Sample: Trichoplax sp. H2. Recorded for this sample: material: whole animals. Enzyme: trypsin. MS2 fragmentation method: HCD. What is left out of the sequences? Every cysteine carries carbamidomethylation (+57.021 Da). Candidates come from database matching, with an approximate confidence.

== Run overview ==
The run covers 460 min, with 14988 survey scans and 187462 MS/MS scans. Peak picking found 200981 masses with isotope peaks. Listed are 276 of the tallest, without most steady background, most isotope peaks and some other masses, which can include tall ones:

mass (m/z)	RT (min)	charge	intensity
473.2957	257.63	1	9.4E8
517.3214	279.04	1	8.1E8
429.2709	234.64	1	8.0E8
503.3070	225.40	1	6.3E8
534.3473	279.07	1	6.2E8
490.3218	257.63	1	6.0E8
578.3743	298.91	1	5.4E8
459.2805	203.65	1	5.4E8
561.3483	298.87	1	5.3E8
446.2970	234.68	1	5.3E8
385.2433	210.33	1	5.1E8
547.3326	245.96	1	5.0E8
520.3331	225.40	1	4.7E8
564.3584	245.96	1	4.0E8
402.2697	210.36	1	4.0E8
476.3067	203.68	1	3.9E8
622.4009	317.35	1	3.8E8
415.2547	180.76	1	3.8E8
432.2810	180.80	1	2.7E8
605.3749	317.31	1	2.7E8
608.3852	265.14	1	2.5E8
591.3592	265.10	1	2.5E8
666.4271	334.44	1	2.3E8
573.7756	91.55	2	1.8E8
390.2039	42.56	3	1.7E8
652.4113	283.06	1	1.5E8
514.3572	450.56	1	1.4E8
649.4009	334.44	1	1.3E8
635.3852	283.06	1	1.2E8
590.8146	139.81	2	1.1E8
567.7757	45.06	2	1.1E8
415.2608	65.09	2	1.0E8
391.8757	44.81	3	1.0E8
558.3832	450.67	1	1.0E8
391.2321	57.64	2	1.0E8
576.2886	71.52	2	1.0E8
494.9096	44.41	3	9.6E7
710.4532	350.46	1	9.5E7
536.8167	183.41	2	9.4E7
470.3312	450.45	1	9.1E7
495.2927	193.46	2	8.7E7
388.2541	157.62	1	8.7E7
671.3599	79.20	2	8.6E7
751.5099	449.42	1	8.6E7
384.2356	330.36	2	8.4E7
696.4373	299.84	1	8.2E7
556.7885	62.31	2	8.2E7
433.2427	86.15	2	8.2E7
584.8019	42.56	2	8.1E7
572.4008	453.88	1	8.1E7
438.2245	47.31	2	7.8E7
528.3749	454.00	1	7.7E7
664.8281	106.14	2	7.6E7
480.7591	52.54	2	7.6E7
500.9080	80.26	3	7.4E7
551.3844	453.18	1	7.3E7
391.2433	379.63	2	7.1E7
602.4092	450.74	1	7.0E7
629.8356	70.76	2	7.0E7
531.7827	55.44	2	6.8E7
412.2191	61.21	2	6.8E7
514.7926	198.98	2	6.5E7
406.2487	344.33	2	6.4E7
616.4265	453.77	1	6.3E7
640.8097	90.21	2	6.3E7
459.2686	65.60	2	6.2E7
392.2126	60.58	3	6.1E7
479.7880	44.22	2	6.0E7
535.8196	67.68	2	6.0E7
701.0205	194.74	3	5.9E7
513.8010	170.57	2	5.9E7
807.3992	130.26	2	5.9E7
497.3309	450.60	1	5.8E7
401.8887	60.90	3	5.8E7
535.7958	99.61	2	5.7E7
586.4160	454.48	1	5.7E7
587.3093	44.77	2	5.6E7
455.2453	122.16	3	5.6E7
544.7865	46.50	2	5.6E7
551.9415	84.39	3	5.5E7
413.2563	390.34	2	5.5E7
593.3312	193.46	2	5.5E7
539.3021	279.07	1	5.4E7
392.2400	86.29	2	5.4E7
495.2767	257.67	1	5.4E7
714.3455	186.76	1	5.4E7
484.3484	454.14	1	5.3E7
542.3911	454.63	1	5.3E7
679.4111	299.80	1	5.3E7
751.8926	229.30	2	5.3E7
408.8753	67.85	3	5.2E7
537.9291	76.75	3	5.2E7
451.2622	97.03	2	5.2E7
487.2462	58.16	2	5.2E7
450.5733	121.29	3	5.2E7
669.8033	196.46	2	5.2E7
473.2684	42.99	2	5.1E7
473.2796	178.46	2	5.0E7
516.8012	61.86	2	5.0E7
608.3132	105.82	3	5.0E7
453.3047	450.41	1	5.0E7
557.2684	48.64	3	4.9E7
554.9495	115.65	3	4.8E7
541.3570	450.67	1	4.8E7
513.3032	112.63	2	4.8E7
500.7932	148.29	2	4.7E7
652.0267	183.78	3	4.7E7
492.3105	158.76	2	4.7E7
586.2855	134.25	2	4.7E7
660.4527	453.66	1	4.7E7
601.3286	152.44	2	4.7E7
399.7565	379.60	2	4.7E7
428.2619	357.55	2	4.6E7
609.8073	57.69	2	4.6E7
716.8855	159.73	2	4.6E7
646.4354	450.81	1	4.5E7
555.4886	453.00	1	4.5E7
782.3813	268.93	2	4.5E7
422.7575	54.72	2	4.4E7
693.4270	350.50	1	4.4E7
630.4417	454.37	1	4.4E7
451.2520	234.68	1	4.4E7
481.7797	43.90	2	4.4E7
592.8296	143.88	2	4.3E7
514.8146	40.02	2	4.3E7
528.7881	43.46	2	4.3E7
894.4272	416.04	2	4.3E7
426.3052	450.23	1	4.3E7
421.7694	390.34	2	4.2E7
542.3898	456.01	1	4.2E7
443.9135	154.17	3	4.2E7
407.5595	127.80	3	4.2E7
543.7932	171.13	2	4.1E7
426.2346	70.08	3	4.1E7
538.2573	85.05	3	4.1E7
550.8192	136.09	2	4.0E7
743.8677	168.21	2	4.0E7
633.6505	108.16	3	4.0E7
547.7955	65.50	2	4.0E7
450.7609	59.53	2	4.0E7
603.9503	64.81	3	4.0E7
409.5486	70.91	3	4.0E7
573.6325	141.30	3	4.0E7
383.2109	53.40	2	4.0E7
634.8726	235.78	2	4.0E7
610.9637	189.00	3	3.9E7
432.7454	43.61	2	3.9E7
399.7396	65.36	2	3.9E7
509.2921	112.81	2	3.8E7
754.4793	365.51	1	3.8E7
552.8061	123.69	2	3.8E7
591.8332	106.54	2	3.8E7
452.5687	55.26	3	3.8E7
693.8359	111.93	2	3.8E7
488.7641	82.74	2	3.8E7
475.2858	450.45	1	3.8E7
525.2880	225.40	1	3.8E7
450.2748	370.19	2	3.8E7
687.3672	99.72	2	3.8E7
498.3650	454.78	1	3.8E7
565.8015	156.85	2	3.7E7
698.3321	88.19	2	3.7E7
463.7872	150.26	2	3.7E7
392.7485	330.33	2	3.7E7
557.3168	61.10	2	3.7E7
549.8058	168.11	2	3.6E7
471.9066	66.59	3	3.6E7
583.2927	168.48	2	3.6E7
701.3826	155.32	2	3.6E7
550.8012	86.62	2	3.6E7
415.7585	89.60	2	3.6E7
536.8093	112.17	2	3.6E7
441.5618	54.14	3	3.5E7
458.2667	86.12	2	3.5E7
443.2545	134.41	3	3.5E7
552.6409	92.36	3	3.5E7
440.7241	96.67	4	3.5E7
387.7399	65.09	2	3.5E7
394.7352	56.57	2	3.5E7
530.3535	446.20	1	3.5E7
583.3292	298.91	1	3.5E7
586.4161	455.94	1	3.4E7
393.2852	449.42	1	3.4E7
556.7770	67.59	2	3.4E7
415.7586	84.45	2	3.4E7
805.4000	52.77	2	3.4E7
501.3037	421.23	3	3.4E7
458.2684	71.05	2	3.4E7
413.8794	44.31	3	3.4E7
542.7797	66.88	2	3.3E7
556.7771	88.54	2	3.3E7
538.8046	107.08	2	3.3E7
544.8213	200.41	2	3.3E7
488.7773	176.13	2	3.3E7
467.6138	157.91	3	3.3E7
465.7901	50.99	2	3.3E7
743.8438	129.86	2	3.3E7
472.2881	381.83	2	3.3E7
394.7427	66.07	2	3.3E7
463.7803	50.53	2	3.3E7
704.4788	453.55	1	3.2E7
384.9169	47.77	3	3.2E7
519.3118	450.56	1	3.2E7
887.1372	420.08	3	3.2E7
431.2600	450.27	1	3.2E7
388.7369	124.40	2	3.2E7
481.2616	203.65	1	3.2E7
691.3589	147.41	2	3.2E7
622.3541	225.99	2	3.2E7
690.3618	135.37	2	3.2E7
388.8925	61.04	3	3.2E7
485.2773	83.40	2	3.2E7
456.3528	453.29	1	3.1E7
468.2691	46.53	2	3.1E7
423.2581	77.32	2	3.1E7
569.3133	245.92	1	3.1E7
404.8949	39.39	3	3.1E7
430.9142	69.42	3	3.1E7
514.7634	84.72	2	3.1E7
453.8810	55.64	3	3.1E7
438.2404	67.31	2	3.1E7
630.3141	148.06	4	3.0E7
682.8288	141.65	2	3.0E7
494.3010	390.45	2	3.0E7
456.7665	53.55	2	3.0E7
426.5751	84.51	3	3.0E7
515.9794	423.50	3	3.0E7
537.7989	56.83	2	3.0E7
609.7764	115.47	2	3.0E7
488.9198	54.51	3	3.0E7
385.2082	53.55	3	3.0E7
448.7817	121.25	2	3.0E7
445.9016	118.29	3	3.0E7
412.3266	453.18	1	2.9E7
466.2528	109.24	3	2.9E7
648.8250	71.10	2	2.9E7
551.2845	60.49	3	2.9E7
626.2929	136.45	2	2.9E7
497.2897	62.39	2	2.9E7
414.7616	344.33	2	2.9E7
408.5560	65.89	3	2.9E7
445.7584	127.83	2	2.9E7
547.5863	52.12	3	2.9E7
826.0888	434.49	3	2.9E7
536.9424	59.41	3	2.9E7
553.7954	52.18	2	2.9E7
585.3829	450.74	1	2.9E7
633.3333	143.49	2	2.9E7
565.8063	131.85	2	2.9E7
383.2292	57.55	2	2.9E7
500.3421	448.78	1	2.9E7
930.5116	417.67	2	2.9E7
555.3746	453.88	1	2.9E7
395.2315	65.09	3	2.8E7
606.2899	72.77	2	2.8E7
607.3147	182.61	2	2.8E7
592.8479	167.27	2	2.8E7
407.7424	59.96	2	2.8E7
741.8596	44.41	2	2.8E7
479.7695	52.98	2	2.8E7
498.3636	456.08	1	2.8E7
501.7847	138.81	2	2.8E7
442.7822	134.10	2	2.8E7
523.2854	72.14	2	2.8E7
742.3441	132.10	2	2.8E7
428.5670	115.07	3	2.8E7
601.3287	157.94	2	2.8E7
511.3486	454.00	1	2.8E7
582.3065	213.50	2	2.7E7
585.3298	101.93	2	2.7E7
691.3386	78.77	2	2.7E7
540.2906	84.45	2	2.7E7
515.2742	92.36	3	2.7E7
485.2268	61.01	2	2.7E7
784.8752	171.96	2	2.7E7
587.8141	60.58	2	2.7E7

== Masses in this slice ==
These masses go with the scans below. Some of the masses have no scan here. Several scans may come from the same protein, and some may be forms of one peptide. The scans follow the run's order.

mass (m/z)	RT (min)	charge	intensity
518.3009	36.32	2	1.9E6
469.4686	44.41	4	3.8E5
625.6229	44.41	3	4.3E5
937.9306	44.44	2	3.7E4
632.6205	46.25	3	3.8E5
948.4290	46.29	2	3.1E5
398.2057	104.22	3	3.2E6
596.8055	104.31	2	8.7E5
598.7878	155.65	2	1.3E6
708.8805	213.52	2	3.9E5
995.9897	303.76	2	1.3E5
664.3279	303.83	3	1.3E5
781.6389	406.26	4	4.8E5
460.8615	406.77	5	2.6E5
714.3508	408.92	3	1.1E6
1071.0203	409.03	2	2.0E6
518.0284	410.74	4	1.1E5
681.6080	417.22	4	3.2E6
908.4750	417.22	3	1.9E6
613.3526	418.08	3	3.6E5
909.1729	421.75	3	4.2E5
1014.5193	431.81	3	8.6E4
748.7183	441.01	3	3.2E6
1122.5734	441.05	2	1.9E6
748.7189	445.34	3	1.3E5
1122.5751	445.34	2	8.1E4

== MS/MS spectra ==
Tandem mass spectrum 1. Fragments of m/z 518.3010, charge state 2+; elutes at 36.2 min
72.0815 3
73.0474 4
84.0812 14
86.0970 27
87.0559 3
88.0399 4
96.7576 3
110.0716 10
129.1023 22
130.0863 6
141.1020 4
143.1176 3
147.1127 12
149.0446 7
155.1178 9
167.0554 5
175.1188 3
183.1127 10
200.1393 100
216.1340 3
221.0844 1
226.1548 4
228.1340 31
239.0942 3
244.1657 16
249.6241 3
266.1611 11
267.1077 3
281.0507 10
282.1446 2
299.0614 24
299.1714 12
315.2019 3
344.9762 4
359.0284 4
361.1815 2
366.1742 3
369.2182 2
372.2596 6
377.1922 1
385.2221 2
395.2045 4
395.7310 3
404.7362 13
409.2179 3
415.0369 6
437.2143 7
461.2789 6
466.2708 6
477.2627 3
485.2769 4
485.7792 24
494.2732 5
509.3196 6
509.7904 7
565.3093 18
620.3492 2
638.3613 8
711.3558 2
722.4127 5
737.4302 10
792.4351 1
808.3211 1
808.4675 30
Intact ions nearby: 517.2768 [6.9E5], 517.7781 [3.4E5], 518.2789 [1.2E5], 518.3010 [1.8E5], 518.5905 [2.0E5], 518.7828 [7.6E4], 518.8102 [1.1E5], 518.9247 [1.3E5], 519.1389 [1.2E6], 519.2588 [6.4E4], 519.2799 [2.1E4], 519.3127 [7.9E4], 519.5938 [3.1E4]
Ions assigned:
Imm-V 72.0815
Imm-K-17 84.0812
Imm-L/I 86.0970
a1 87.0559
Imm-H 110.0716
y1-18 129.1023
y1-17 130.0863
y1 147.1127
a2 200.1393
y2-18 226.1548
b2 228.1340
y2 244.1657
int. HK 266.1611
int. EH 267.1077
b3-17 282.1446
b3 299.1714
int. VEH 366.1742
y6^2+ 369.2182
y3 372.2596
int. EHK-18 377.1922
int. EHK 395.2045
y7-18^2+ 395.7310
y7^2+ 404.7362
int. AVEH 437.2143
y8^2+ 461.2789
int. VEHK 494.2732
y4 509.3196
prec-17^2+ 509.7904
y5-18 620.3492
y5 638.3613
y6 737.4302
b7 792.4351
y7 808.4675
Proposed peptides:
#1 NIAVEHKPK 99%

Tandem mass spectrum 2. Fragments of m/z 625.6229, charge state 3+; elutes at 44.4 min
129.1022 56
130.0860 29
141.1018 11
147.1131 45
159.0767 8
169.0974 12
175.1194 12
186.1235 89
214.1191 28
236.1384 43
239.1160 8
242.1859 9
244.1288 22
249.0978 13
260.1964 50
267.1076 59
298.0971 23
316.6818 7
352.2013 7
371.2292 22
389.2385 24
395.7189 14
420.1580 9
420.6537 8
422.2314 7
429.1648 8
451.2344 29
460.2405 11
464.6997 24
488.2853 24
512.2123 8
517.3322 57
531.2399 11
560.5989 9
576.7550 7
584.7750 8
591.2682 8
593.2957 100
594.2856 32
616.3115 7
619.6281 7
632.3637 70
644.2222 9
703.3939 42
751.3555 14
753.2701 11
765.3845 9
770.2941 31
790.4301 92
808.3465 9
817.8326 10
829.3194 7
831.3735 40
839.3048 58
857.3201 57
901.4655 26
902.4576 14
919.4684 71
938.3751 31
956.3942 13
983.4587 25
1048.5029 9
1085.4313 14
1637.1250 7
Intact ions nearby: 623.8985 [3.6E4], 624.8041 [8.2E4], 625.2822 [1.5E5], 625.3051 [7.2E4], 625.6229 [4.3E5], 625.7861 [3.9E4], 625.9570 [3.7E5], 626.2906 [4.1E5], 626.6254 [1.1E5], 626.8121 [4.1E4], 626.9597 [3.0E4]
Ions assigned:
y1-18 129.1022
y1-17 130.0860
y1 147.1131
int. SA 159.0767
a2 186.1235
b2 214.1191
y2-18 242.1859
int. N[Deamidated]K 244.1288
y2 260.1964
int. CH 298.0971
y5^2+ 316.6818
y6^2+ 352.2013
y3-18 371.2292
y3 389.2385
y7^2+ 395.7189
b8-18^2+ 420.1580
b8-17^2+ 420.6537
b8^2+ 429.1648
y8-18^2+ 451.2344
y8^2+ 460.2405
y4 517.3322
prec-18^3+ 619.6281
y5 632.3637
y6 703.3939
y14^2+ 751.3555
b7-17 753.2701
b7 770.2941
y7 790.4301
b15^2+ 808.3465
a8 829.3194
y15^2+ 831.3735
b8-18 839.3048
b8 857.3201
y8-18 901.4655
y8-17 902.4576
y8 919.4684
b9-18 938.3751
b9 956.3942
b10 1085.4313
Proposed peptides:
#1 NVCHGSDSVESAN[Deamidated]KEIK 98%

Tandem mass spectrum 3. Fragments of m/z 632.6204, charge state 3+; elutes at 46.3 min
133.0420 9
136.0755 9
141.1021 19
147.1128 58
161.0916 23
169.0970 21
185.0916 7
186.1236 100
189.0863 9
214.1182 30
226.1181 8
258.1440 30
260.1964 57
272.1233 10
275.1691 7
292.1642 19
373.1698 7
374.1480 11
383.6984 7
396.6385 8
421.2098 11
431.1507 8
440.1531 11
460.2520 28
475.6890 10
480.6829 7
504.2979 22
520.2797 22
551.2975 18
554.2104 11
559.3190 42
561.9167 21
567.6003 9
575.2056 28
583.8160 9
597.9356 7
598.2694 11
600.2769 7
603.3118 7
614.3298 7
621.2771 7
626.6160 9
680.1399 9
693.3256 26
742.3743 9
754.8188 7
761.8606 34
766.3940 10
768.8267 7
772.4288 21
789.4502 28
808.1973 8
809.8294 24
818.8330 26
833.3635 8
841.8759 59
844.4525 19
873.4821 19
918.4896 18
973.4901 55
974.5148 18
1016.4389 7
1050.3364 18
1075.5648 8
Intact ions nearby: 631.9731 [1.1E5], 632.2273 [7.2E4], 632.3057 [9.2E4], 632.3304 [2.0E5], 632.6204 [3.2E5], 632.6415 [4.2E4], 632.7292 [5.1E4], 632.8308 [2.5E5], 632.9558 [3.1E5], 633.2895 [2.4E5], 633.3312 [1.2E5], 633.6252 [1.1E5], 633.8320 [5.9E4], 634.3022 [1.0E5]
Compared with scan 2, the neutral mass is about 20.99 Da heavier. Recurring here: that scan's b2, y1 and y2. Shifted by that mass, divided by the ion's charge: that scan's b15^2+ to 818.8330, y14^2+ to 761.8606, y15^2+ to 841.8759.
Ions assigned:
Imm-C(cam) 133.0420
y1 147.1128
a2 186.1236
b2 214.1182
int. KE 258.1440
y2 260.1964
b3 374.1480
b7^2+ 396.6385
b8-18^2+ 431.1507
b8^2+ 440.1531
b9-18^2+ 480.6829
b10^2+ 554.2104
prec-18^3+ 626.6160
y13^2+ 693.3256
y14^2+ 761.8606
y7 789.4502
b15-18^2+ 809.8294
b15^2+ 818.8330
y15-17^2+ 833.3635
y15^2+ 841.8759
y8 918.4896
Proposed peptides:
#1 NVCHGSDSVESANKEIK, carrying a sodium ion in place of a proton (+21.982 Da) at an undetermined site 90%

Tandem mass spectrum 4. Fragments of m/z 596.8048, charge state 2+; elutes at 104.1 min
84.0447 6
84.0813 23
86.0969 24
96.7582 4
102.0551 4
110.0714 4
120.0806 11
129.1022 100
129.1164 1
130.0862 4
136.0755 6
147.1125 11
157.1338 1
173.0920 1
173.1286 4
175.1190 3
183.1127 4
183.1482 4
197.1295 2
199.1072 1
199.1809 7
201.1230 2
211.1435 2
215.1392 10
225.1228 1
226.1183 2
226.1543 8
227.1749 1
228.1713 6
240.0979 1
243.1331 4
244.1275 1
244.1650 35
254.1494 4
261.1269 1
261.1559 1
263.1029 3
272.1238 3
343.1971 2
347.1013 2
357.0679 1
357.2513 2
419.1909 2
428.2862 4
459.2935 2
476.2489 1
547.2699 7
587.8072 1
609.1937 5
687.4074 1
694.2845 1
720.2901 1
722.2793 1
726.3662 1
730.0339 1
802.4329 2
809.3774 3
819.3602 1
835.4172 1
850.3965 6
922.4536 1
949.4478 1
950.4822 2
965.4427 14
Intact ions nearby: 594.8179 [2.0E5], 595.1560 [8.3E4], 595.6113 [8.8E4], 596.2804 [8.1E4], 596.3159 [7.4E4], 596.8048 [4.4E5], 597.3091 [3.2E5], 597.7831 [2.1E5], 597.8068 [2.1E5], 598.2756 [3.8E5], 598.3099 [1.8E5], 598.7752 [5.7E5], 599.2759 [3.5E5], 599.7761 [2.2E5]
Ions assigned:
Imm-K-17 84.0813
Imm-L/I 86.0969
Imm-F 120.0806
y1-18 129.1022
y1-17 130.0862
y1 147.1125
b2-17 211.1435
y2-18 226.1543
b2 228.1713
y2 244.1650
b3 343.1971
int. CDA 347.1013
y3 357.2513
y4 428.2862
y9^2+ 547.2699
prec-18^2+ 587.8072
b8 949.4478
y8 965.4427
Proposed peptides:
#1 VKDFCDALPK 99%

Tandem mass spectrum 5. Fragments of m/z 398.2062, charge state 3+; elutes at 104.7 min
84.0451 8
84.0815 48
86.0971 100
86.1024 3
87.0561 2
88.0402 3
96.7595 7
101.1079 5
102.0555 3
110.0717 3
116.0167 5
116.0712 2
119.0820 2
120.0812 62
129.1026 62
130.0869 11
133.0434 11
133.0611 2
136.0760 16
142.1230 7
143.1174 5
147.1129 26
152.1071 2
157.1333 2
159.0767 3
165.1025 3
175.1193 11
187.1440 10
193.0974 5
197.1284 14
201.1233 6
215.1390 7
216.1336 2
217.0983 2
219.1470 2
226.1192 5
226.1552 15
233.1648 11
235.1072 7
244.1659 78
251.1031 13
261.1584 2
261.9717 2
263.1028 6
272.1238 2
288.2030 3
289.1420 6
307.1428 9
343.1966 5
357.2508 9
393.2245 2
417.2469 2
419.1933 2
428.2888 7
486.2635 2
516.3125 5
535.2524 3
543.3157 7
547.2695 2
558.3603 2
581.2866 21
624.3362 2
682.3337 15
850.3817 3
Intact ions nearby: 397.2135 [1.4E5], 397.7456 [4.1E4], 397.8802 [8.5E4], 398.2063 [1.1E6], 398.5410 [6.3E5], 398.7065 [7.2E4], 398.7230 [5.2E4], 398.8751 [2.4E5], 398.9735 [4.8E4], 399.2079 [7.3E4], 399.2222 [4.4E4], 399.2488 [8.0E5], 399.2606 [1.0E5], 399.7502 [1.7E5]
Same neutral mass as scan 4, at another charge. Recurring here: that scan's b3, y1, y2, y3, y4 and y9^2+.
Ions assigned:
Imm-K-17 84.0815
Imm-L/I 86.0971
Imm-D 88.0402
Imm-K 101.1079
Imm-F 120.0812
y1-18 129.1026
y1-17 130.0869
Imm-C(cam) 133.0434
y1 147.1129
y2-18 226.1552
int. DF-28 235.1072
y2 244.1659
int. DF 263.1028
b3 343.1966
y3 357.2508
y4 428.2888
y5 543.3157
y9^2+ 547.2695
Proposed peptides:
#1 VKDFCDALPK 99%

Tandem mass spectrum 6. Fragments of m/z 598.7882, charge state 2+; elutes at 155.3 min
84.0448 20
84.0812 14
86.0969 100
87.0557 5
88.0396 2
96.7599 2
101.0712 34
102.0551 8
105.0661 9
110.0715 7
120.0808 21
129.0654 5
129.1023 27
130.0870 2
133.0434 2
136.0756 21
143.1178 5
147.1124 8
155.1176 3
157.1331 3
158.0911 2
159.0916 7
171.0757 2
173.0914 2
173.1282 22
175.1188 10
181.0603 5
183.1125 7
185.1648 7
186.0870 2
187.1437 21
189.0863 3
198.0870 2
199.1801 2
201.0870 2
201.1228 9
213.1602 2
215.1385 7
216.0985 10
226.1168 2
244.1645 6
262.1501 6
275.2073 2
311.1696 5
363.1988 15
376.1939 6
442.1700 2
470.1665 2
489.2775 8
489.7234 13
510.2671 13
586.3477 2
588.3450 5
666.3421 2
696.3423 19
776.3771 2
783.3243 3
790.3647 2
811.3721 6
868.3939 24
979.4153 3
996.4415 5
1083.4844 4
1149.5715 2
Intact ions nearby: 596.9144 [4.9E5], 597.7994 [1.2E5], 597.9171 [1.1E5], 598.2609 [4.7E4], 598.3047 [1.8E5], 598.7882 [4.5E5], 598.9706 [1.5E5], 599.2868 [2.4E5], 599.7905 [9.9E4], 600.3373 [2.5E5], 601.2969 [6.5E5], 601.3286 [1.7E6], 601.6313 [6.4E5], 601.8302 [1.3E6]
Ions assigned:
Imm-Q-17 84.0448
Imm-L/I 86.0969
Imm-D 88.0396
Imm-Q 101.0712
Imm-F 120.0808
y1-17 158.0911
Imm-W 159.0916
int. TS-18 171.0757
a2 173.1282
y1 175.1188
b2-18 183.1125
int. QG 186.0870
int. TS 189.0863
int. SQ-18 198.0870
b2 201.1228
int. SQ 216.0985
y2 262.1501
b3-18 311.1696
y3 363.1988
y8-18^2+ 489.7234
y4 510.2671
y5 696.3423
y6 811.3721
y7 868.3939
y9 1083.4844
Proposed peptides:
#1 LSQGDWFTSR 99%

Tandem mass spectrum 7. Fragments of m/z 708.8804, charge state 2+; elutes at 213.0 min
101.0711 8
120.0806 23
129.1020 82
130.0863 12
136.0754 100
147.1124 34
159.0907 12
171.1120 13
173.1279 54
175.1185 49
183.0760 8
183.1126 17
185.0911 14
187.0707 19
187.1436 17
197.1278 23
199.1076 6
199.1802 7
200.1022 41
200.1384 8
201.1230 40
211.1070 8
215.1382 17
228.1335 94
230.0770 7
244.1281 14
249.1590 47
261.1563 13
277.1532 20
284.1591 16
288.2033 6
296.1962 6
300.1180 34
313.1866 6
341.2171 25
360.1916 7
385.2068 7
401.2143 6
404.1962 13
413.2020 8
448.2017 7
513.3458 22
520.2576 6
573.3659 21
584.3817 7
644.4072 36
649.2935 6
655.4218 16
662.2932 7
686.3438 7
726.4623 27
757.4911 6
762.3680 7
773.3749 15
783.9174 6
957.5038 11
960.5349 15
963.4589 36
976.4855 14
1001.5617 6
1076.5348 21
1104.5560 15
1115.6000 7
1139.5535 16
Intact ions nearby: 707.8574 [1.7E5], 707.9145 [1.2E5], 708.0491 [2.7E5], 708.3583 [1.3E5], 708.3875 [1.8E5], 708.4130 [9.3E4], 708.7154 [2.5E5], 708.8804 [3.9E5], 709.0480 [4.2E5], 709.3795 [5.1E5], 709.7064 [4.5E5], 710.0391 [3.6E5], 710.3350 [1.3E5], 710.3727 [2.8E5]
Ions assigned:
y1-18 129.1020
y1-17 130.0863
y1 147.1124
a2 200.1384
b2-17 211.1070
b2 228.1335
y2-17 244.1281
y2 261.1563
b3 341.2171
y4 520.2576
y5 649.2935
y6 762.3680
y8 963.4589
y9 1076.5348
Proposed peptides:
#1 LNIISNLECVNK 99%

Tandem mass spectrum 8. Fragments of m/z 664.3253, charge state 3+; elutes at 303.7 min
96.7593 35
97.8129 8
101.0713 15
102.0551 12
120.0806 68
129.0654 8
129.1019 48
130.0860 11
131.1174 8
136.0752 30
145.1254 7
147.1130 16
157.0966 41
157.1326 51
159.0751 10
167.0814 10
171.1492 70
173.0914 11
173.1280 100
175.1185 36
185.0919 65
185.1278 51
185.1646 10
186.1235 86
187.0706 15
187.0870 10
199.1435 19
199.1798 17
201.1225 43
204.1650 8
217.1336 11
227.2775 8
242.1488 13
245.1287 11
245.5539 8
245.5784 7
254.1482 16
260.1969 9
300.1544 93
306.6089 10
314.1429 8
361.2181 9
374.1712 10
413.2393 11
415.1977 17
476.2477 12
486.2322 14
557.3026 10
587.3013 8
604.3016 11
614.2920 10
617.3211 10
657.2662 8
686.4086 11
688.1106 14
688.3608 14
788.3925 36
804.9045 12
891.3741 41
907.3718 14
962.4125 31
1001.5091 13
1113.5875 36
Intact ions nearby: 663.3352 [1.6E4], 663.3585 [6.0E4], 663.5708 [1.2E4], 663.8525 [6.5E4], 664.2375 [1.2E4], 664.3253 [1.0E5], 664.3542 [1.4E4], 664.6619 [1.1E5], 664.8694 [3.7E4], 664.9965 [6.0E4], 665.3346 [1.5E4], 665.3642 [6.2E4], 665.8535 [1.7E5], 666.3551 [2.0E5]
Ions assigned:
Imm-Q 101.0713
Imm-F 120.0806
a2 159.0751
y1 175.1185
b2 187.0706
int. LAG 242.1488
b3 300.1544
y3 361.2181
b4 413.2393
y4 476.2477
y5 604.3016
y8 891.3741
y9 962.4125
Proposed peptides:
#1 ADLIPSFTALAGDDQDSVR 90%

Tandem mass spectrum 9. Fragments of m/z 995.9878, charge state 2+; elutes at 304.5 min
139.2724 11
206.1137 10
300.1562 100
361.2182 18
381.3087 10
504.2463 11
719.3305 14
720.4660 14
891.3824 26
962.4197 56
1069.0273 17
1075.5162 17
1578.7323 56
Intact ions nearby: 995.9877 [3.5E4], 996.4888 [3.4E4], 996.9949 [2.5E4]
Same neutral mass as scan 8, in a different charge state. Recurring here: that scan's b3, y3, y8 and y9.
Ions assigned:
b3 300.1562
y3 361.2182
int. PSFTA 504.2463
y6 719.3305
y8 891.3824
y9 962.4197
y10 1075.5162
y15 1578.7323
Proposed peptides:
#1 ADLIPSFTALAGDDQDSVR 90%

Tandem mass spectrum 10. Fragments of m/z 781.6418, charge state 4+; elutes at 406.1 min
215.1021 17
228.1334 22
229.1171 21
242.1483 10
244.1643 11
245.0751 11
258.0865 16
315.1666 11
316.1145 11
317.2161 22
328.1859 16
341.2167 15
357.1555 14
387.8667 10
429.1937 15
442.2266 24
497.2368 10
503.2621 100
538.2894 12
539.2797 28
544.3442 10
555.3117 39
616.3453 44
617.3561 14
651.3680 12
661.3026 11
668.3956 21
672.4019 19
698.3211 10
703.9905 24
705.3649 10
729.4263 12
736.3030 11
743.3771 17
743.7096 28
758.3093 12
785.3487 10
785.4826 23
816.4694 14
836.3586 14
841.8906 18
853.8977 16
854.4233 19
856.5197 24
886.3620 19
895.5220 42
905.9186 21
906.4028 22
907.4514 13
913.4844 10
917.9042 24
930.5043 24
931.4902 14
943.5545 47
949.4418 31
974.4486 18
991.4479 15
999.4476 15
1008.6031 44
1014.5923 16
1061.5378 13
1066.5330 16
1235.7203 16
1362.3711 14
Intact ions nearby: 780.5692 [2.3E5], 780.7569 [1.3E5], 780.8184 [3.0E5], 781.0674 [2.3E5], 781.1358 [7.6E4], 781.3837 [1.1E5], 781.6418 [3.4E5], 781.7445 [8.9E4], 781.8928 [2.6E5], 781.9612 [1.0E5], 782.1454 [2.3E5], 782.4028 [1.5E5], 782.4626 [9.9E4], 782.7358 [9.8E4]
Ions assigned:
int. NSI 315.1666
int. PCV 357.1555
y4 503.2621
y5 616.3453
y6 729.4263
int. PKDCQE 758.3093
y7 816.4694
b7 836.3586
y8-17 913.4844
b15^2+ 917.9042
y8 930.5043
b8 949.4418
b16^2+ 974.4486
y9 1061.5378
Proposed peptides:
#1 VKDFCDALPKDCQEQILMNSILPCVK as its M+2 isotope 90%

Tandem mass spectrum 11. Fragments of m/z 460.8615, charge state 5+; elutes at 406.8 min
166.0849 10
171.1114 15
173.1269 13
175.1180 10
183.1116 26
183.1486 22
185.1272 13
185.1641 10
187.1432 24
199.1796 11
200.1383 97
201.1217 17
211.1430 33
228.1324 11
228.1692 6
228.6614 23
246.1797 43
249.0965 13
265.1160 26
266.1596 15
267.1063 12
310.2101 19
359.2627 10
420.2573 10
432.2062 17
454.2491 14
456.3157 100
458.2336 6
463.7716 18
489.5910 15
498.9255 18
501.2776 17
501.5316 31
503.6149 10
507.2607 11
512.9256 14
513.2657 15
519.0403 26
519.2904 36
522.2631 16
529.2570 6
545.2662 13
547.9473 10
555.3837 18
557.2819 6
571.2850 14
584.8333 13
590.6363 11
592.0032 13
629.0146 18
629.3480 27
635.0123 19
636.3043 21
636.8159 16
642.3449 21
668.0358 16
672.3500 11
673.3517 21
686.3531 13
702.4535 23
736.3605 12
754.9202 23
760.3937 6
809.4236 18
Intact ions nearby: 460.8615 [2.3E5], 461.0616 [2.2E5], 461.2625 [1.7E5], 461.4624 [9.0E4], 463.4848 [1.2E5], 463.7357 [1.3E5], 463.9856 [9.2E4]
Ions assigned:
int. AV 171.1114
int. PL-28 183.1486
int. IA 185.1272
a2 200.1383
int. PL 211.1430
b2 228.1324
y2-18 228.1692
y4^2+ 228.6614
y2 246.1797
int. EH-18 249.0965
int. HK 266.1596
int. EH 267.1063
int. VPL 310.2101
y3 359.2627
y7^2+ 420.2573
y4 456.3157
y8^2+ 463.7716
y13^3+ 503.6149
y9-18^2+ 519.2904
y5 555.3837
y10^2+ 584.8333
y15^3+ 592.0032
y16^3+ 635.0123
y11^2+ 642.3449
y17^3+ 668.0358
y6 702.4535
y13^2+ 754.9202
Proposed peptides:
#1 NIAVEHKPKDLESHFVPLVK 99%

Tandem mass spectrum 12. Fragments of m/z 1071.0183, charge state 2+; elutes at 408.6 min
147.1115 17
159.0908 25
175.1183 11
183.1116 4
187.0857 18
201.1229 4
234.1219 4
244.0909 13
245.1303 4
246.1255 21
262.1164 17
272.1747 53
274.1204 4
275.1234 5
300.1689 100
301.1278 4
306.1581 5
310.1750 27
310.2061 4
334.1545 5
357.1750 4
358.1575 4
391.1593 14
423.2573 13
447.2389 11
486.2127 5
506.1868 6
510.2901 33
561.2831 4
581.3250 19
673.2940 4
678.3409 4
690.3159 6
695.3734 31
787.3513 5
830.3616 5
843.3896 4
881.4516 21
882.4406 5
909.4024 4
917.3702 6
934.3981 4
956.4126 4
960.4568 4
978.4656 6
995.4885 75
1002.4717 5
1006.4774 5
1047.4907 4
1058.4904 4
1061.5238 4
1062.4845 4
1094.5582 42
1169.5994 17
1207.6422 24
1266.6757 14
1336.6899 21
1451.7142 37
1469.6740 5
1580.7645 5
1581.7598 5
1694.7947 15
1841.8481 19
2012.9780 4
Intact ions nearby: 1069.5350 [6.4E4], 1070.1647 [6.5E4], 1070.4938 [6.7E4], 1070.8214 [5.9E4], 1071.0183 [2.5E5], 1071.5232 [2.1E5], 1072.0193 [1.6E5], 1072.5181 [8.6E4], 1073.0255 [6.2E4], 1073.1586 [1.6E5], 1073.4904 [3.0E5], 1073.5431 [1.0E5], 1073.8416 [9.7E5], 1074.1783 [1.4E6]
Ions assigned:
y1 147.1115
Imm-W 159.0908
int. SL-18 183.1116
int. SL 201.1229
int. FN-28 234.1219
int. NE 244.0909
int. FN 262.1164
a2 272.1747
b2 300.1689
int. NW 301.1278
int. WF-28 306.1581
y2 310.1750
int. WF 334.1545
int. DEL 358.1575
int. FNE 391.1593
y3 423.2573
b3 447.2389
int. FNED 506.1868
y4 510.2901
b4 561.2831
y5 581.3250
b5-17 673.2940
y6-17 678.3409
b5 690.3159
y6 695.3734
b6-18 787.3513
y7 881.4516
b7-17 917.3702
b7 934.3981
y8-17 978.4656
y8 995.4885
b8 1047.4907
y9 1094.5582
y10 1207.6422
y11 1336.6899
y12 1451.7142
y13 1580.7645
y13 isotope 1581.7598
y14 1694.7947
y15 1841.8481
Proposed peptides:
#1 LWFNEDELVNWNASLYK 99%

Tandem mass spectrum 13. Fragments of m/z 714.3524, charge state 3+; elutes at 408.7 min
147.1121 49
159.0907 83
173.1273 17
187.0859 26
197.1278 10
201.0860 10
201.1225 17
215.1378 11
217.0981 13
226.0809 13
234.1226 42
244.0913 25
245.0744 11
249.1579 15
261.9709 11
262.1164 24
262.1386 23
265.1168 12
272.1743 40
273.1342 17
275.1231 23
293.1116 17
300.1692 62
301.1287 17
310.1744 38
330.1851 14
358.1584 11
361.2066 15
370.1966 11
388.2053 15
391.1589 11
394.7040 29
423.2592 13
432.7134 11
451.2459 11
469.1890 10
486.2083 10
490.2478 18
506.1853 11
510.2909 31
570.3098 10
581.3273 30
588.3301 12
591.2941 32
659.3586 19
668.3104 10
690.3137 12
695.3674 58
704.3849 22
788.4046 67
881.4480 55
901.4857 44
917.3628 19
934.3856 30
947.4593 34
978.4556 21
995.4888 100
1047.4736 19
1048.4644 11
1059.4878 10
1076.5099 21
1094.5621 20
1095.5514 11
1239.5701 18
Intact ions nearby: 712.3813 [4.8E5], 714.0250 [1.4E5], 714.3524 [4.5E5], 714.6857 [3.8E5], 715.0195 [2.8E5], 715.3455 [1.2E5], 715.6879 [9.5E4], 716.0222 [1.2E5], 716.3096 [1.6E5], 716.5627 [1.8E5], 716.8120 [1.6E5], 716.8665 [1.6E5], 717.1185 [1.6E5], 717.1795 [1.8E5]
Same neutral mass as scan 12, in a different charge state and at about the same time. Shared peaks include that scan's y2, y3, y4, y5, y6, y7, y8 and y9.
Ions assigned:
y1 147.1121
Imm-W 159.0907
int. SL-28 173.1273
int. SL 201.1225
int. NE-18 226.0809
int. FN-28 234.1226
int. NE 244.0913
int. ED 245.0744
int. FN 262.1164
a2 272.1743
int. NW-28 273.1342
b2 300.1692
int. NW 301.1287
y2 310.1744
int. DEL 358.1584
int. FNE 391.1589
y3 423.2592
y7-17^2+ 432.7134
int. NWNA 486.2083
int. FNED 506.1853
y4 510.2909
y5 581.3273
y6 695.3674
y7 881.4480
b7-17 917.3628
b7 934.3856
y8-17 978.4556
y8 995.4888
b8 1047.4736
y9 1094.5621
Proposed peptides:
#1 LWFNEDELVNWNASLYK 99%

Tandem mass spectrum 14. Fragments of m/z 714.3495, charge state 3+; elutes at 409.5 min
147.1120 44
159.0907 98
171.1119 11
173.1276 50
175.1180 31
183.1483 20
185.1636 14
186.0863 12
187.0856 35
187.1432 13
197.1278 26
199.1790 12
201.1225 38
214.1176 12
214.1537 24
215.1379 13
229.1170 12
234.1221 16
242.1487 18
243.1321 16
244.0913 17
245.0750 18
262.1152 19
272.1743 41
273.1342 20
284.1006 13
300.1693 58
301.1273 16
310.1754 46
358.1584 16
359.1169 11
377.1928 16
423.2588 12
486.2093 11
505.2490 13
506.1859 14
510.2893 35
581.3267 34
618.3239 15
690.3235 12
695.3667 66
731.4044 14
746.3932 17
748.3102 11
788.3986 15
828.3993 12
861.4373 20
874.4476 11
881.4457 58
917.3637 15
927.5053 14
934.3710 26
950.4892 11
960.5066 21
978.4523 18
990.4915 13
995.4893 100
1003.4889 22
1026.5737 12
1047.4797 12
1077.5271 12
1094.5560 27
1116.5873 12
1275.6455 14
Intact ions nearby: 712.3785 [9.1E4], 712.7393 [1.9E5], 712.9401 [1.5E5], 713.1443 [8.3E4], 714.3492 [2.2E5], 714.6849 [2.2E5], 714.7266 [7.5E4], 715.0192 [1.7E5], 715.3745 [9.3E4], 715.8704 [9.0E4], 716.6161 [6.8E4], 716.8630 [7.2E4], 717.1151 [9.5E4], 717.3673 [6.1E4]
Same neutral mass as scan 12, at another charge. Shared peaks include scan 12's y2, y3, y4, y5, y6, y7, y8 and y9.
Ions assigned:
y1 147.1120
Imm-W 159.0907
int. SL-28 173.1276
int. NA 186.0863
int. SL 201.1225
int. VN 214.1176
int. EL-28 215.1379
int. FN-28 234.1221
int. EL 243.1321
int. NE 244.0913
int. ED 245.0750
int. FN 262.1152
a2 272.1743
int. NW-28 273.1342
b2 300.1693
int. NW 301.1273
y2 310.1754
int. DEL 358.1584
int. NED 359.1169
y3 423.2588
int. NWNA 486.2093
int. FNED 506.1859
y4 510.2893
y5 581.3267
b5 690.3235
y6 695.3667
y7 881.4457
b7-17 917.3637
y8 995.4893
b8 1047.4797
y9-17 1077.5271
y9 1094.5560
Proposed peptides:
#1 LWFNEDELVNWNASLYK 99%

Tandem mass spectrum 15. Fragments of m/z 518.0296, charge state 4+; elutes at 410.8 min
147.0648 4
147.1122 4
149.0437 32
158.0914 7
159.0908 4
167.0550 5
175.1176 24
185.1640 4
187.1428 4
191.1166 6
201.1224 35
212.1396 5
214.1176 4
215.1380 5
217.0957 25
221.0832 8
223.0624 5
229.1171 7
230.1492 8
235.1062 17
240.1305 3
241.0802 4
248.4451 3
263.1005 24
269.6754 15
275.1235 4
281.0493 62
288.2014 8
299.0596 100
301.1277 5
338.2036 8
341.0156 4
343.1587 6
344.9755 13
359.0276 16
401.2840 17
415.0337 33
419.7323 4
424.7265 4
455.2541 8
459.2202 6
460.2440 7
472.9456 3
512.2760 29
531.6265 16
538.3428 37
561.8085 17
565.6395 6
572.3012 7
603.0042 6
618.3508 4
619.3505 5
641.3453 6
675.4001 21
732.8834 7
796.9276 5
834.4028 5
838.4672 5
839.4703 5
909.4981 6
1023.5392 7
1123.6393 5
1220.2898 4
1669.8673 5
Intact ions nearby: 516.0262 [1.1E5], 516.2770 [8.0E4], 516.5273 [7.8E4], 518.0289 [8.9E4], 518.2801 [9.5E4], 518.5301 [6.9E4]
Ions assigned:
y1-17 158.0914
y1 175.1176
a2 235.1062
b2 263.1005
y4^2+ 269.6754
y2 288.2014
y5^2+ 338.2036
int. NDL 343.1587
y3 401.2840
y6^2+ 419.7323
y7^2+ 455.2541
b4-18 459.2202
y8^2+ 512.2760
y13^3+ 531.6265
y4 538.3428
y9^2+ 561.8085
y15^3+ 603.0042
y10^2+ 618.3508
y16^3+ 641.3453
y5 675.4001
y12^2+ 732.8834
y13^2+ 796.9276
b7 834.4028
y6 838.4672
y6 isotope 839.4703
y7 909.4981
y8 1023.5392
Proposed peptides:
#1 FDITKNDLVNAYHHLLR 99%

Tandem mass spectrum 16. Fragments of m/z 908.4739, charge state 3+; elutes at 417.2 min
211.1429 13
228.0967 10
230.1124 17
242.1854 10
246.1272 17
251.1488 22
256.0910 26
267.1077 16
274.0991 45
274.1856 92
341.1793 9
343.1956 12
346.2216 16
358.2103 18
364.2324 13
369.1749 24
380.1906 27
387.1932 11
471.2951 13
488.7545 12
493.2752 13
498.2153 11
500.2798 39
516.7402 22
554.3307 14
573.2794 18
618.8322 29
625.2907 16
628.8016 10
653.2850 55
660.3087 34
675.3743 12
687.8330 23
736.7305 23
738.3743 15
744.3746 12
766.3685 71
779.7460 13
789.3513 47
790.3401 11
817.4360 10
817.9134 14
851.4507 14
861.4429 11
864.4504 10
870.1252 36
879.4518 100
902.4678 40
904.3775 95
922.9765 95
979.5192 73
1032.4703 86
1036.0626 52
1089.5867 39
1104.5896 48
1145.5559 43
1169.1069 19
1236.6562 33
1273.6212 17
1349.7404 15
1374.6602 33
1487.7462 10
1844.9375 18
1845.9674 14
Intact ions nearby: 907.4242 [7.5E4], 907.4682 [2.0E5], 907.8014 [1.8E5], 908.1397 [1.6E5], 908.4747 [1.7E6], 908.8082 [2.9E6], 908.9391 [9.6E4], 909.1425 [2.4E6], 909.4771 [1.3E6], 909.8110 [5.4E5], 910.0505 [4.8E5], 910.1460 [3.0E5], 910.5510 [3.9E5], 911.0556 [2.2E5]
Ions assigned:
int. LP 211.1429
int. TQ 230.1124
int. LK 242.1854
int. HL 251.1488
b3-18 256.0910
int. EH 267.1077
b3 274.0991
y2 274.1856
int. LTQ 343.1956
int. PLF 358.2103
int. HLL 364.2324
b4-18 369.1749
int. IEH 380.1906
int. LPLF 471.2951
b9^2+ 488.7545
int. IEHL 493.2752
b5-18 498.2153
y4 500.2798
y8^2+ 516.7402
y9^2+ 573.2794
b11^2+ 618.8322
a6 625.2907
y10-17^2+ 628.8016
b6 653.2850
y5 660.3087
b12^2+ 675.3743
y11^2+ 687.8330
a7 738.3743
y12^2+ 744.3746
b7 766.3685
y6 789.3513
y20^3+ 817.4360
y13^2+ 817.9134
b8-18 861.4429
y22^3+ 870.1252
b8 879.4518
prec-18^3+ 902.4678
y7 904.3775
y15^2+ 922.9765
y16^2+ 979.5192
y8 1032.4703
y17^2+ 1036.0626
b10 1089.5867
y18^2+ 1104.5896
y9 1145.5559
y19^2+ 1169.1069
b11 1236.6562
y10 1273.6212
b12 1349.7404
y11 1374.6602
y12 1487.7462
y15 1844.9375
Proposed peptides:
#1 DGTIEHLLPLFLTQLKDECPEVR 99%

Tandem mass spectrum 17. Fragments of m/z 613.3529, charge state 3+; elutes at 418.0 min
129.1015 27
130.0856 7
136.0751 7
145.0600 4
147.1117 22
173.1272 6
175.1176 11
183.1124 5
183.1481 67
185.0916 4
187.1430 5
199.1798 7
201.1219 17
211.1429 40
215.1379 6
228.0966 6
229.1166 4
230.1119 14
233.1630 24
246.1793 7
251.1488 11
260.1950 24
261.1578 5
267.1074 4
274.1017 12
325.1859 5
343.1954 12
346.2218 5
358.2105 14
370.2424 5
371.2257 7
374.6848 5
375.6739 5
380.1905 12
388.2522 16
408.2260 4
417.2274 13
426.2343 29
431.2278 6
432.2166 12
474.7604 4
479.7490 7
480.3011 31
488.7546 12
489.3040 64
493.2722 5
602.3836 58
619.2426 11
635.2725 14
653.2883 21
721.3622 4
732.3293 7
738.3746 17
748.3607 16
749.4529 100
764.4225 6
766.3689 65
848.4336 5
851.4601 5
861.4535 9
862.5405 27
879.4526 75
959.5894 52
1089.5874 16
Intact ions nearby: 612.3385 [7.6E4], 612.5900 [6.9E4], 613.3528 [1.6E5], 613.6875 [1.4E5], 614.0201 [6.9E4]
Against scan 16, this peptide measures about 885.36 Da lighter. The peaks in common include that scan's b3, b6, b7, b8, b9^2+ and b10. Shifted by that mass: that scan's y8 to 147.1117 (y1 here), y9 to 260.1950 (y2 here), y10 to 388.2522 (y3 here), y11 to 489.3040 (y4 here), y12 to 602.3836 (y5 here).
Ions assigned:
y1-18 129.1015
y1-17 130.0856
a2 145.0600
y1 147.1117
int. LP-28 183.1481
int. TI-28 187.1430
int. LP 211.1429
int. TI 215.1379
int. TQ 230.1119
int. LF-28 233.1630
int. HL 251.1488
y2 260.1950
int. LF 261.1578
int. EH 267.1074
b3 274.1017
int. LTQ-18 325.1859
int. LTQ 343.1954
int. PLF 358.2105
y3-18 370.2424
y3-17 371.2257
b7-18^2+ 374.6848
int. IEH 380.1905
y3 388.2522
b8-18^2+ 431.2278
b9-18^2+ 479.7490
y8^2+ 480.3011
b9^2+ 488.7546
y4 489.3040
int. IEHL 493.2722
y5 602.3836
b6-18 635.2725
b6 653.2883
a7 738.3746
b7-18 748.3607
y6 749.4529
b7 766.3689
a8 851.4601
b8-18 861.4535
y7 862.5405
b8 879.4526
y8 959.5894
b10 1089.5874
Proposed peptides:
#1 DGTIEHLLPLFLTQLK 99%

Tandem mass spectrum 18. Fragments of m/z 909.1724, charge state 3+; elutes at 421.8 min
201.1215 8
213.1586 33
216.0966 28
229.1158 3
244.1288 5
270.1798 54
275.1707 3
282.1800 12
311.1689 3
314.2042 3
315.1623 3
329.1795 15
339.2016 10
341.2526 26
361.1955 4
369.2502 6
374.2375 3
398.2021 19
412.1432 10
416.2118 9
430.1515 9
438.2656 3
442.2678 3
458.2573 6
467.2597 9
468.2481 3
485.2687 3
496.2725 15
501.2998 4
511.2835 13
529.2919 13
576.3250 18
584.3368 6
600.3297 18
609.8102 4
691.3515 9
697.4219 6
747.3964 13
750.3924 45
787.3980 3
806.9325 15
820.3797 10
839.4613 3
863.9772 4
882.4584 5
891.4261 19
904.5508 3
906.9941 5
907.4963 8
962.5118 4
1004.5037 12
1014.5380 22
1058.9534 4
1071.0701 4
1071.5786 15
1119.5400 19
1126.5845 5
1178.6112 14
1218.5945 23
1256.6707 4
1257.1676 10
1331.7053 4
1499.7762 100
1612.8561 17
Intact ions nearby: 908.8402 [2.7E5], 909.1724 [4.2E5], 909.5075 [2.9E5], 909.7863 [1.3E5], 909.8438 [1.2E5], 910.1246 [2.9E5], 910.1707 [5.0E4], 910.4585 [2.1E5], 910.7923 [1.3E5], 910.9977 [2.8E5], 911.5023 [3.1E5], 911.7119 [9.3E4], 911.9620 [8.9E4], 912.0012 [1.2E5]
Ions assigned:
int. LS 201.1215
b2 213.1586
int. SQ 216.0966
int. DL 229.1158
int. GVS 244.1288
b3 270.1798
int. LPA 282.1800
int. SQL-18 311.1689
int. SLL 314.2042
int. VSQ 315.1623
int. SQL 329.1795
a4 341.2526
y2 361.1955
b4 369.2502
int. SQLS 416.2118
b5-18 438.2656
int. PAIVD 496.2725
y4 576.3250
b6 584.3368
y10^2+ 609.8102
y5 691.3515
b7 697.4219
y13^2+ 750.3924
y14^2+ 806.9325
y6 820.3797
y7 891.4261
y16^2+ 906.9941
y16^2+ isotope 907.4963
y17-17^2+ 962.5118
y8 1004.5037
y18^2+ 1014.5380
y19^2+ 1071.0701
y19^2+ isotope 1071.5786
y9 1119.5400
y20-17^2+ 1126.5845
y21^2+ 1178.6112
y10 1218.5945
y23^2+ 1256.6707
y23^2+ isotope 1257.1676
y11 1331.7053
y13 1499.7762
y14 1612.8561
Proposed peptides:
#1 VIGVSQLSQSLLPAIVDLAEDSKWR as its M+1 isotope 99%

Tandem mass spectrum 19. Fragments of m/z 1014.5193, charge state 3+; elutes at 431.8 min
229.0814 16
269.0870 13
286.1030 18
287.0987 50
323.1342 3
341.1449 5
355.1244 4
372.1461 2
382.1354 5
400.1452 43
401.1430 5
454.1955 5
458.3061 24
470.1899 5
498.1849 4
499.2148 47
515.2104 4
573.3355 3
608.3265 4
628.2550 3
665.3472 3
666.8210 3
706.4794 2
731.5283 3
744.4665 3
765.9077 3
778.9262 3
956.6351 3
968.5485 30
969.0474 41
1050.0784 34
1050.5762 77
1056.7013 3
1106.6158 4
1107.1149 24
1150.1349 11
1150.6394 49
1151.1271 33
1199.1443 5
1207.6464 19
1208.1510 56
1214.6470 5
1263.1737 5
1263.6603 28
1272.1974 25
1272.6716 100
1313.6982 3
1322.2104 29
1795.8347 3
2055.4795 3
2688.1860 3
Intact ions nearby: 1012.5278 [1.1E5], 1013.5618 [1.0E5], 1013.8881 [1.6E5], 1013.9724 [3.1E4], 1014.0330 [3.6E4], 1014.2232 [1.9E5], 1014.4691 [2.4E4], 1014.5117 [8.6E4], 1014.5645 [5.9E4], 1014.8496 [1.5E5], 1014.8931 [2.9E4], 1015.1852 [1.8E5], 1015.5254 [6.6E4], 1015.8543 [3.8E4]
Ions assigned:
b2 229.0814
b3 286.1030
int. DGN 287.0987
b4-18 382.1354
b4 400.1452
y4 458.3061
b5 499.2148
y5 573.3355
b6 628.2550
y11^2+ 665.3472
y17^2+ 968.5485
y17^2+ isotope 969.0474
y18^2+ 1050.0784
y18^2+ isotope 1050.5762
y19^2+ 1106.6158
y20^2+ 1150.1349
y21-17^2+ 1199.1443
y21^2+ 1207.6464
y10 1214.6470
y22-18^2+ 1263.1737
y22-17^2+ 1263.6603
Proposed peptides:
#1 [Acetyl]-ADGNVEDSIYPIAVLIDELRNEDVALR 99%

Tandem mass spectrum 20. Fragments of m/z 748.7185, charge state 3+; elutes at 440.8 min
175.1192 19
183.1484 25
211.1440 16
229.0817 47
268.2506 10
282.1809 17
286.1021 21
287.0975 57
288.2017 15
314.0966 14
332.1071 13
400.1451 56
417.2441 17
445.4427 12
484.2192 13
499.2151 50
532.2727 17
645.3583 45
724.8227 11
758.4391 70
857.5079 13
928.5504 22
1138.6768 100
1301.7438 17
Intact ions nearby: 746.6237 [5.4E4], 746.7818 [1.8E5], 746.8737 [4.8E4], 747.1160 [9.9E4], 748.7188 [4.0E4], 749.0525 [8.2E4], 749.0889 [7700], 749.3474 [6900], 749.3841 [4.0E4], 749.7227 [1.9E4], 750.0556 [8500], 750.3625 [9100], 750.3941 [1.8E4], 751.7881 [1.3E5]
Against scan 19, the neutral mass is about 797.40 Da lighter. Shared peaks include that scan's b2, b3, b4 and b5. Moved by the same mass: that scan's y10 to 417.2441 (y3 here).
Ions assigned:
y1 175.1192
int. PI-28 183.1484
int. PI 211.1440
b2 229.0817
int. PIA 282.1809
b3 286.1021
int. DGN 287.0975
y2 288.2017
int. EDS-18 314.0966
int. EDS 332.1071
b4 400.1451
y3 417.2441
b5 499.2151
y4 532.2727
y5 645.3583
y6 758.4391
y7 857.5079
y8 928.5504
y10 1138.6768
y11 1301.7438
Proposed peptides:
#1 [Acetyl]-ADGNVEDSIYPIAVLIDELR 99%

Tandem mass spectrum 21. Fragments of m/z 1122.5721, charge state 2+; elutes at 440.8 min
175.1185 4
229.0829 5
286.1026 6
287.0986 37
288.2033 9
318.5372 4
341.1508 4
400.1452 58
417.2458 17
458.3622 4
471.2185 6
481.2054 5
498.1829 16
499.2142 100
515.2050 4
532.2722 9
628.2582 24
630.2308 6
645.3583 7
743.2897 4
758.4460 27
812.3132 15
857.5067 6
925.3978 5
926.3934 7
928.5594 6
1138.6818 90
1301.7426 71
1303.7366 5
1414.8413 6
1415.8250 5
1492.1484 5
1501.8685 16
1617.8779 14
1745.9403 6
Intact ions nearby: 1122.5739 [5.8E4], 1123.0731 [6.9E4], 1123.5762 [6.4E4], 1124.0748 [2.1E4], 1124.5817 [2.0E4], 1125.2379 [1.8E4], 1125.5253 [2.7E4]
The same neutral mass as scan 20, in a different charge state and at about the same time. Shared peaks include that scan's y3, y4, y5, y6, y7, y8, y10 and y11.
Ions assigned:
y1 175.1185
b2 229.0829
b3 286.1026
int. DGN 287.0986
y2 288.2033
b4 400.1452
y3 417.2458
a5 471.2185
b5-18 481.2054
b5 499.2142
y4 532.2722
b6 628.2582
y5 645.3583
b7 743.2897
y6 758.4460
b8-18 812.3132
y7 857.5067
b9-18 925.3978
y8 928.5594
y10 1138.6818
y11 1301.7426
y12 1414.8413
y13 1501.8685
y15 1745.9403
Proposed peptides:
#1 [Acetyl]-ADGNVEDSIYPIAVLIDELR 99%

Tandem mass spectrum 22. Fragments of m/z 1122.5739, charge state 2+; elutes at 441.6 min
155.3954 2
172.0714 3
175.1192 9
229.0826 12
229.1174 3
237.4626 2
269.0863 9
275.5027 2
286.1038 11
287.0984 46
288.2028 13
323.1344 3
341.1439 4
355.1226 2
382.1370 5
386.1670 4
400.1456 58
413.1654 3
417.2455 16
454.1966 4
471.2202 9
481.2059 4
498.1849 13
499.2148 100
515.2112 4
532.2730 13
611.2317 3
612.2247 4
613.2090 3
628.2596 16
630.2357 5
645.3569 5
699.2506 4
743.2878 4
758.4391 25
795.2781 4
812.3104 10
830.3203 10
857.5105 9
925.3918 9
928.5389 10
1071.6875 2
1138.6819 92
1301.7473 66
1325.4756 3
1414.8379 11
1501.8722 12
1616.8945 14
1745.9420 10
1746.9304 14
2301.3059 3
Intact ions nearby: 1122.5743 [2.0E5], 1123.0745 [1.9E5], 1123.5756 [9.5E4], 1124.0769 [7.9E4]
The same neutral mass as scan 20, in a different charge state. The peaks in common include scan 20's y3, y4, y5, y6, y7, y8, y10 and y11.
Ions assigned:
int. GN 172.0714
y1 175.1192
b2 229.0826
int. VE 229.1174
b3 286.1038
int. DGN 287.0984
y2 288.2028
b4-18 382.1370
int. DGNV 386.1670
b4 400.1456
y3 417.2455
a5 471.2202
b5-18 481.2059
b5 499.2148
y4 532.2730
b6-17 611.2317
b6 628.2596
y5 645.3569
b7 743.2878
y6 758.4391
b8-18 812.3104
b8 830.3203
y7 857.5105
b9-18 925.3918
y8 928.5389
y10 1138.6819
y11 1301.7473
y12 1414.8379
y13 1501.8722
y14 1616.8945
y15 1745.9420
y15 isotope 1746.9304
Proposed peptides:
#1 [Acetyl]-ADGNVEDSIYPIAVLIDELR 99%

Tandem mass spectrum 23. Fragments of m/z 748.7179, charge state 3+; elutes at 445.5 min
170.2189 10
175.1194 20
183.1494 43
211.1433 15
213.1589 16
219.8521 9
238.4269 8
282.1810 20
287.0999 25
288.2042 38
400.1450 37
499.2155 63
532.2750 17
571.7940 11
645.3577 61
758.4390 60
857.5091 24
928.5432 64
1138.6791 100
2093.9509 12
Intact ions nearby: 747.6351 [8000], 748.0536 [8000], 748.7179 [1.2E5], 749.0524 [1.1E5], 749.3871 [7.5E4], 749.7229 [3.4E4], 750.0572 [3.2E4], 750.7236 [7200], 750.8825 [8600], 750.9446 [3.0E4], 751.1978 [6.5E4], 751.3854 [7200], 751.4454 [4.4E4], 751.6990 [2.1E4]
Same neutral mass as scan 22, in a different charge state, but 4 min later. Recurring here: that scan's y1, y2, y4, y5, y6, y7, y8 and y10.
Ions assigned:
y1 175.1194
int. PI-28 183.1494
int. PI 211.1433
int. VL 213.1589
int. PIA 282.1810
int. DGN 287.0999
y2 288.2042
b4 400.1450
b5 499.2155
y4 532.2750
y5 645.3577
y6 758.4390
y7 857.5091
y8 928.5432
y10 1138.6791
Proposed peptides:
#1 [Acetyl]-ADGNVEDSIYPIAVLIDELR 99%

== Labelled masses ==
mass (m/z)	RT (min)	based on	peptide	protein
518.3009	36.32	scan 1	NIAVEHKPK	Phosphatase PP2A regulatory subunit A/Splicing factor 3B subunit 1-like HEAT repeat domain-containing protein (B3RW79)
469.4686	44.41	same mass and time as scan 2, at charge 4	NVCHGSDSVESAN[Deamidated]KEIK	Nucleoside diphosphate kinase (B3S5J6)
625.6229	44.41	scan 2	NVCHGSDSVESAN[Deamidated]KEIK	Nucleoside diphosphate kinase (B3S5J6)
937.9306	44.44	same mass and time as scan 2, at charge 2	NVCHGSDSVESAN[Deamidated]KEIK	Nucleoside diphosphate kinase (B3S5J6)
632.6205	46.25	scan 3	NVCHGSDSVESANKEIK, carrying a sodium ion in place of a proton (+21.982 Da) at an undetermined site	Nucleoside diphosphate kinase (B3S5J6)
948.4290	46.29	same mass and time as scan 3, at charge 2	NVCHGSDSVESANKEIK and a sodium ion in place of a proton (+21.982 Da), position not fixed by the fragments	Nucleoside diphosphate kinase (B3S5J6)
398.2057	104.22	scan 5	VKDFCDALPK	Phosphatase PP2A regulatory subunit A/Splicing factor 3B subunit 1-like HEAT repeat domain-containing protein (B3RW79)
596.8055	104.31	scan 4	VKDFCDALPK	Phosphatase PP2A regulatory subunit A/Splicing factor 3B subunit 1-like HEAT repeat domain-containing protein (B3RW79)
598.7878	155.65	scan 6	LSQGDWFTSR	Phosphatase PP2A regulatory subunit A/Splicing factor 3B subunit 1-like HEAT repeat domain-containing protein (B3RW79)
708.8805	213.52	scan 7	LNIISNLECVNK	Phosphatase PP2A regulatory subunit A/Splicing factor 3B subunit 1-like HEAT repeat domain-containing protein (B3RW79)
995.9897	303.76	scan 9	ADLIPSFTALAGDDQDSVR	Phosphatase PP2A regulatory subunit A/Splicing factor 3B subunit 1-like HEAT repeat domain-containing protein (B3RW79)
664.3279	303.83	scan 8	ADLIPSFTALAGDDQDSVR	Phosphatase PP2A regulatory subunit A/Splicing factor 3B subunit 1-like HEAT repeat domain-containing protein (B3RW79)
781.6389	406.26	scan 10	VKDFCDALPKDCQEQILMNSILPCVK as its M+2 isotope	Phosphatase PP2A regulatory subunit A/Splicing factor 3B subunit 1-like HEAT repeat domain-containing protein (B3RW79)
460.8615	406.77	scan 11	NIAVEHKPKDLESHFVPLVK	Phosphatase PP2A regulatory subunit A/Splicing factor 3B subunit 1-like HEAT repeat domain-containing protein (B3RW79)
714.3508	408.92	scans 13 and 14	LWFNEDELVNWNASLYK	Nucleoside diphosphate kinase (B3S5J6)
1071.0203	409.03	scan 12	LWFNEDELVNWNASLYK	Nucleoside diphosphate kinase (B3S5J6)
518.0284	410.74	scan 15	FDITKNDLVNAYHHLLR	Phosphatase PP2A regulatory subunit A/Splicing factor 3B subunit 1-like HEAT repeat domain-containing protein (B3RW79)
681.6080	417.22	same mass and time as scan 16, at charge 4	DGTIEHLLPLFLTQLKDECPEVR	Phosphatase PP2A regulatory subunit A/Splicing factor 3B subunit 1-like HEAT repeat domain-containing protein (B3RW79)
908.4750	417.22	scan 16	DGTIEHLLPLFLTQLKDECPEVR	Phosphatase PP2A regulatory subunit A/Splicing factor 3B subunit 1-like HEAT repeat domain-containing protein (B3RW79)
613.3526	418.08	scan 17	DGTIEHLLPLFLTQLK	Phosphatase PP2A regulatory subunit A/Splicing factor 3B subunit 1-like HEAT repeat domain-containing protein (B3RW79)
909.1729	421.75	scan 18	VIGVSQLSQSLLPAIVDLAEDSKWR as its M+1 isotope	Phosphatase PP2A regulatory subunit A/Splicing factor 3B subunit 1-like HEAT repeat domain-containing protein (B3RW79)
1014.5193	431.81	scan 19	[Acetyl]-ADGNVEDSIYPIAVLIDELRNEDVALR	Phosphatase PP2A regulatory subunit A/Splicing factor 3B subunit 1-like HEAT repeat domain-containing protein (B3RW79)
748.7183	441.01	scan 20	[Acetyl]-ADGNVEDSIYPIAVLIDELR	Phosphatase PP2A regulatory subunit A/Splicing factor 3B subunit 1-like HEAT repeat domain-containing protein (B3RW79)
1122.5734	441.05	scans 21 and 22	[Acetyl]-ADGNVEDSIYPIAVLIDELR	Phosphatase PP2A regulatory subunit A/Splicing factor 3B subunit 1-like HEAT repeat domain-containing protein (B3RW79)
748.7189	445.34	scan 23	[Acetyl]-ADGNVEDSIYPIAVLIDELR	Phosphatase PP2A regulatory subunit A/Splicing factor 3B subunit 1-like HEAT repeat domain-containing protein (B3RW79)
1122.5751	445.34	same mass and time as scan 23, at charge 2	[Acetyl]-ADGNVEDSIYPIAVLIDELR	Phosphatase PP2A regulatory subunit A/Splicing factor 3B subunit 1-like HEAT repeat domain-containing protein (B3RW79)

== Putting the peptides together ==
- Scans 1, 4, 5, 6, 7, 8, 9, 10, 11, 15, 16, 17, 18, 19, 20, 21, 22 and 23: 13 peptides of Phosphatase PP2A regulatory subunit A/Splicing factor 3B subunit 1-like HEAT repeat domain-containing protein (TRIADDRAFT_35913, B3RW79, Trichoplax adhaerens). These scans cover residues 2-28, 114-133, 135-144, 203-221, 276-292, 306-331 and 359-418 of its 594 residues.
- Scans 2, 3, 12, 13 and 14: 2 peptides of Nucleoside diphosphate kinase (TRIADDRAFT_49508, B3S5J6, Trichoplax adhaerens). These scans cover residues 114-147 of its 151 residues.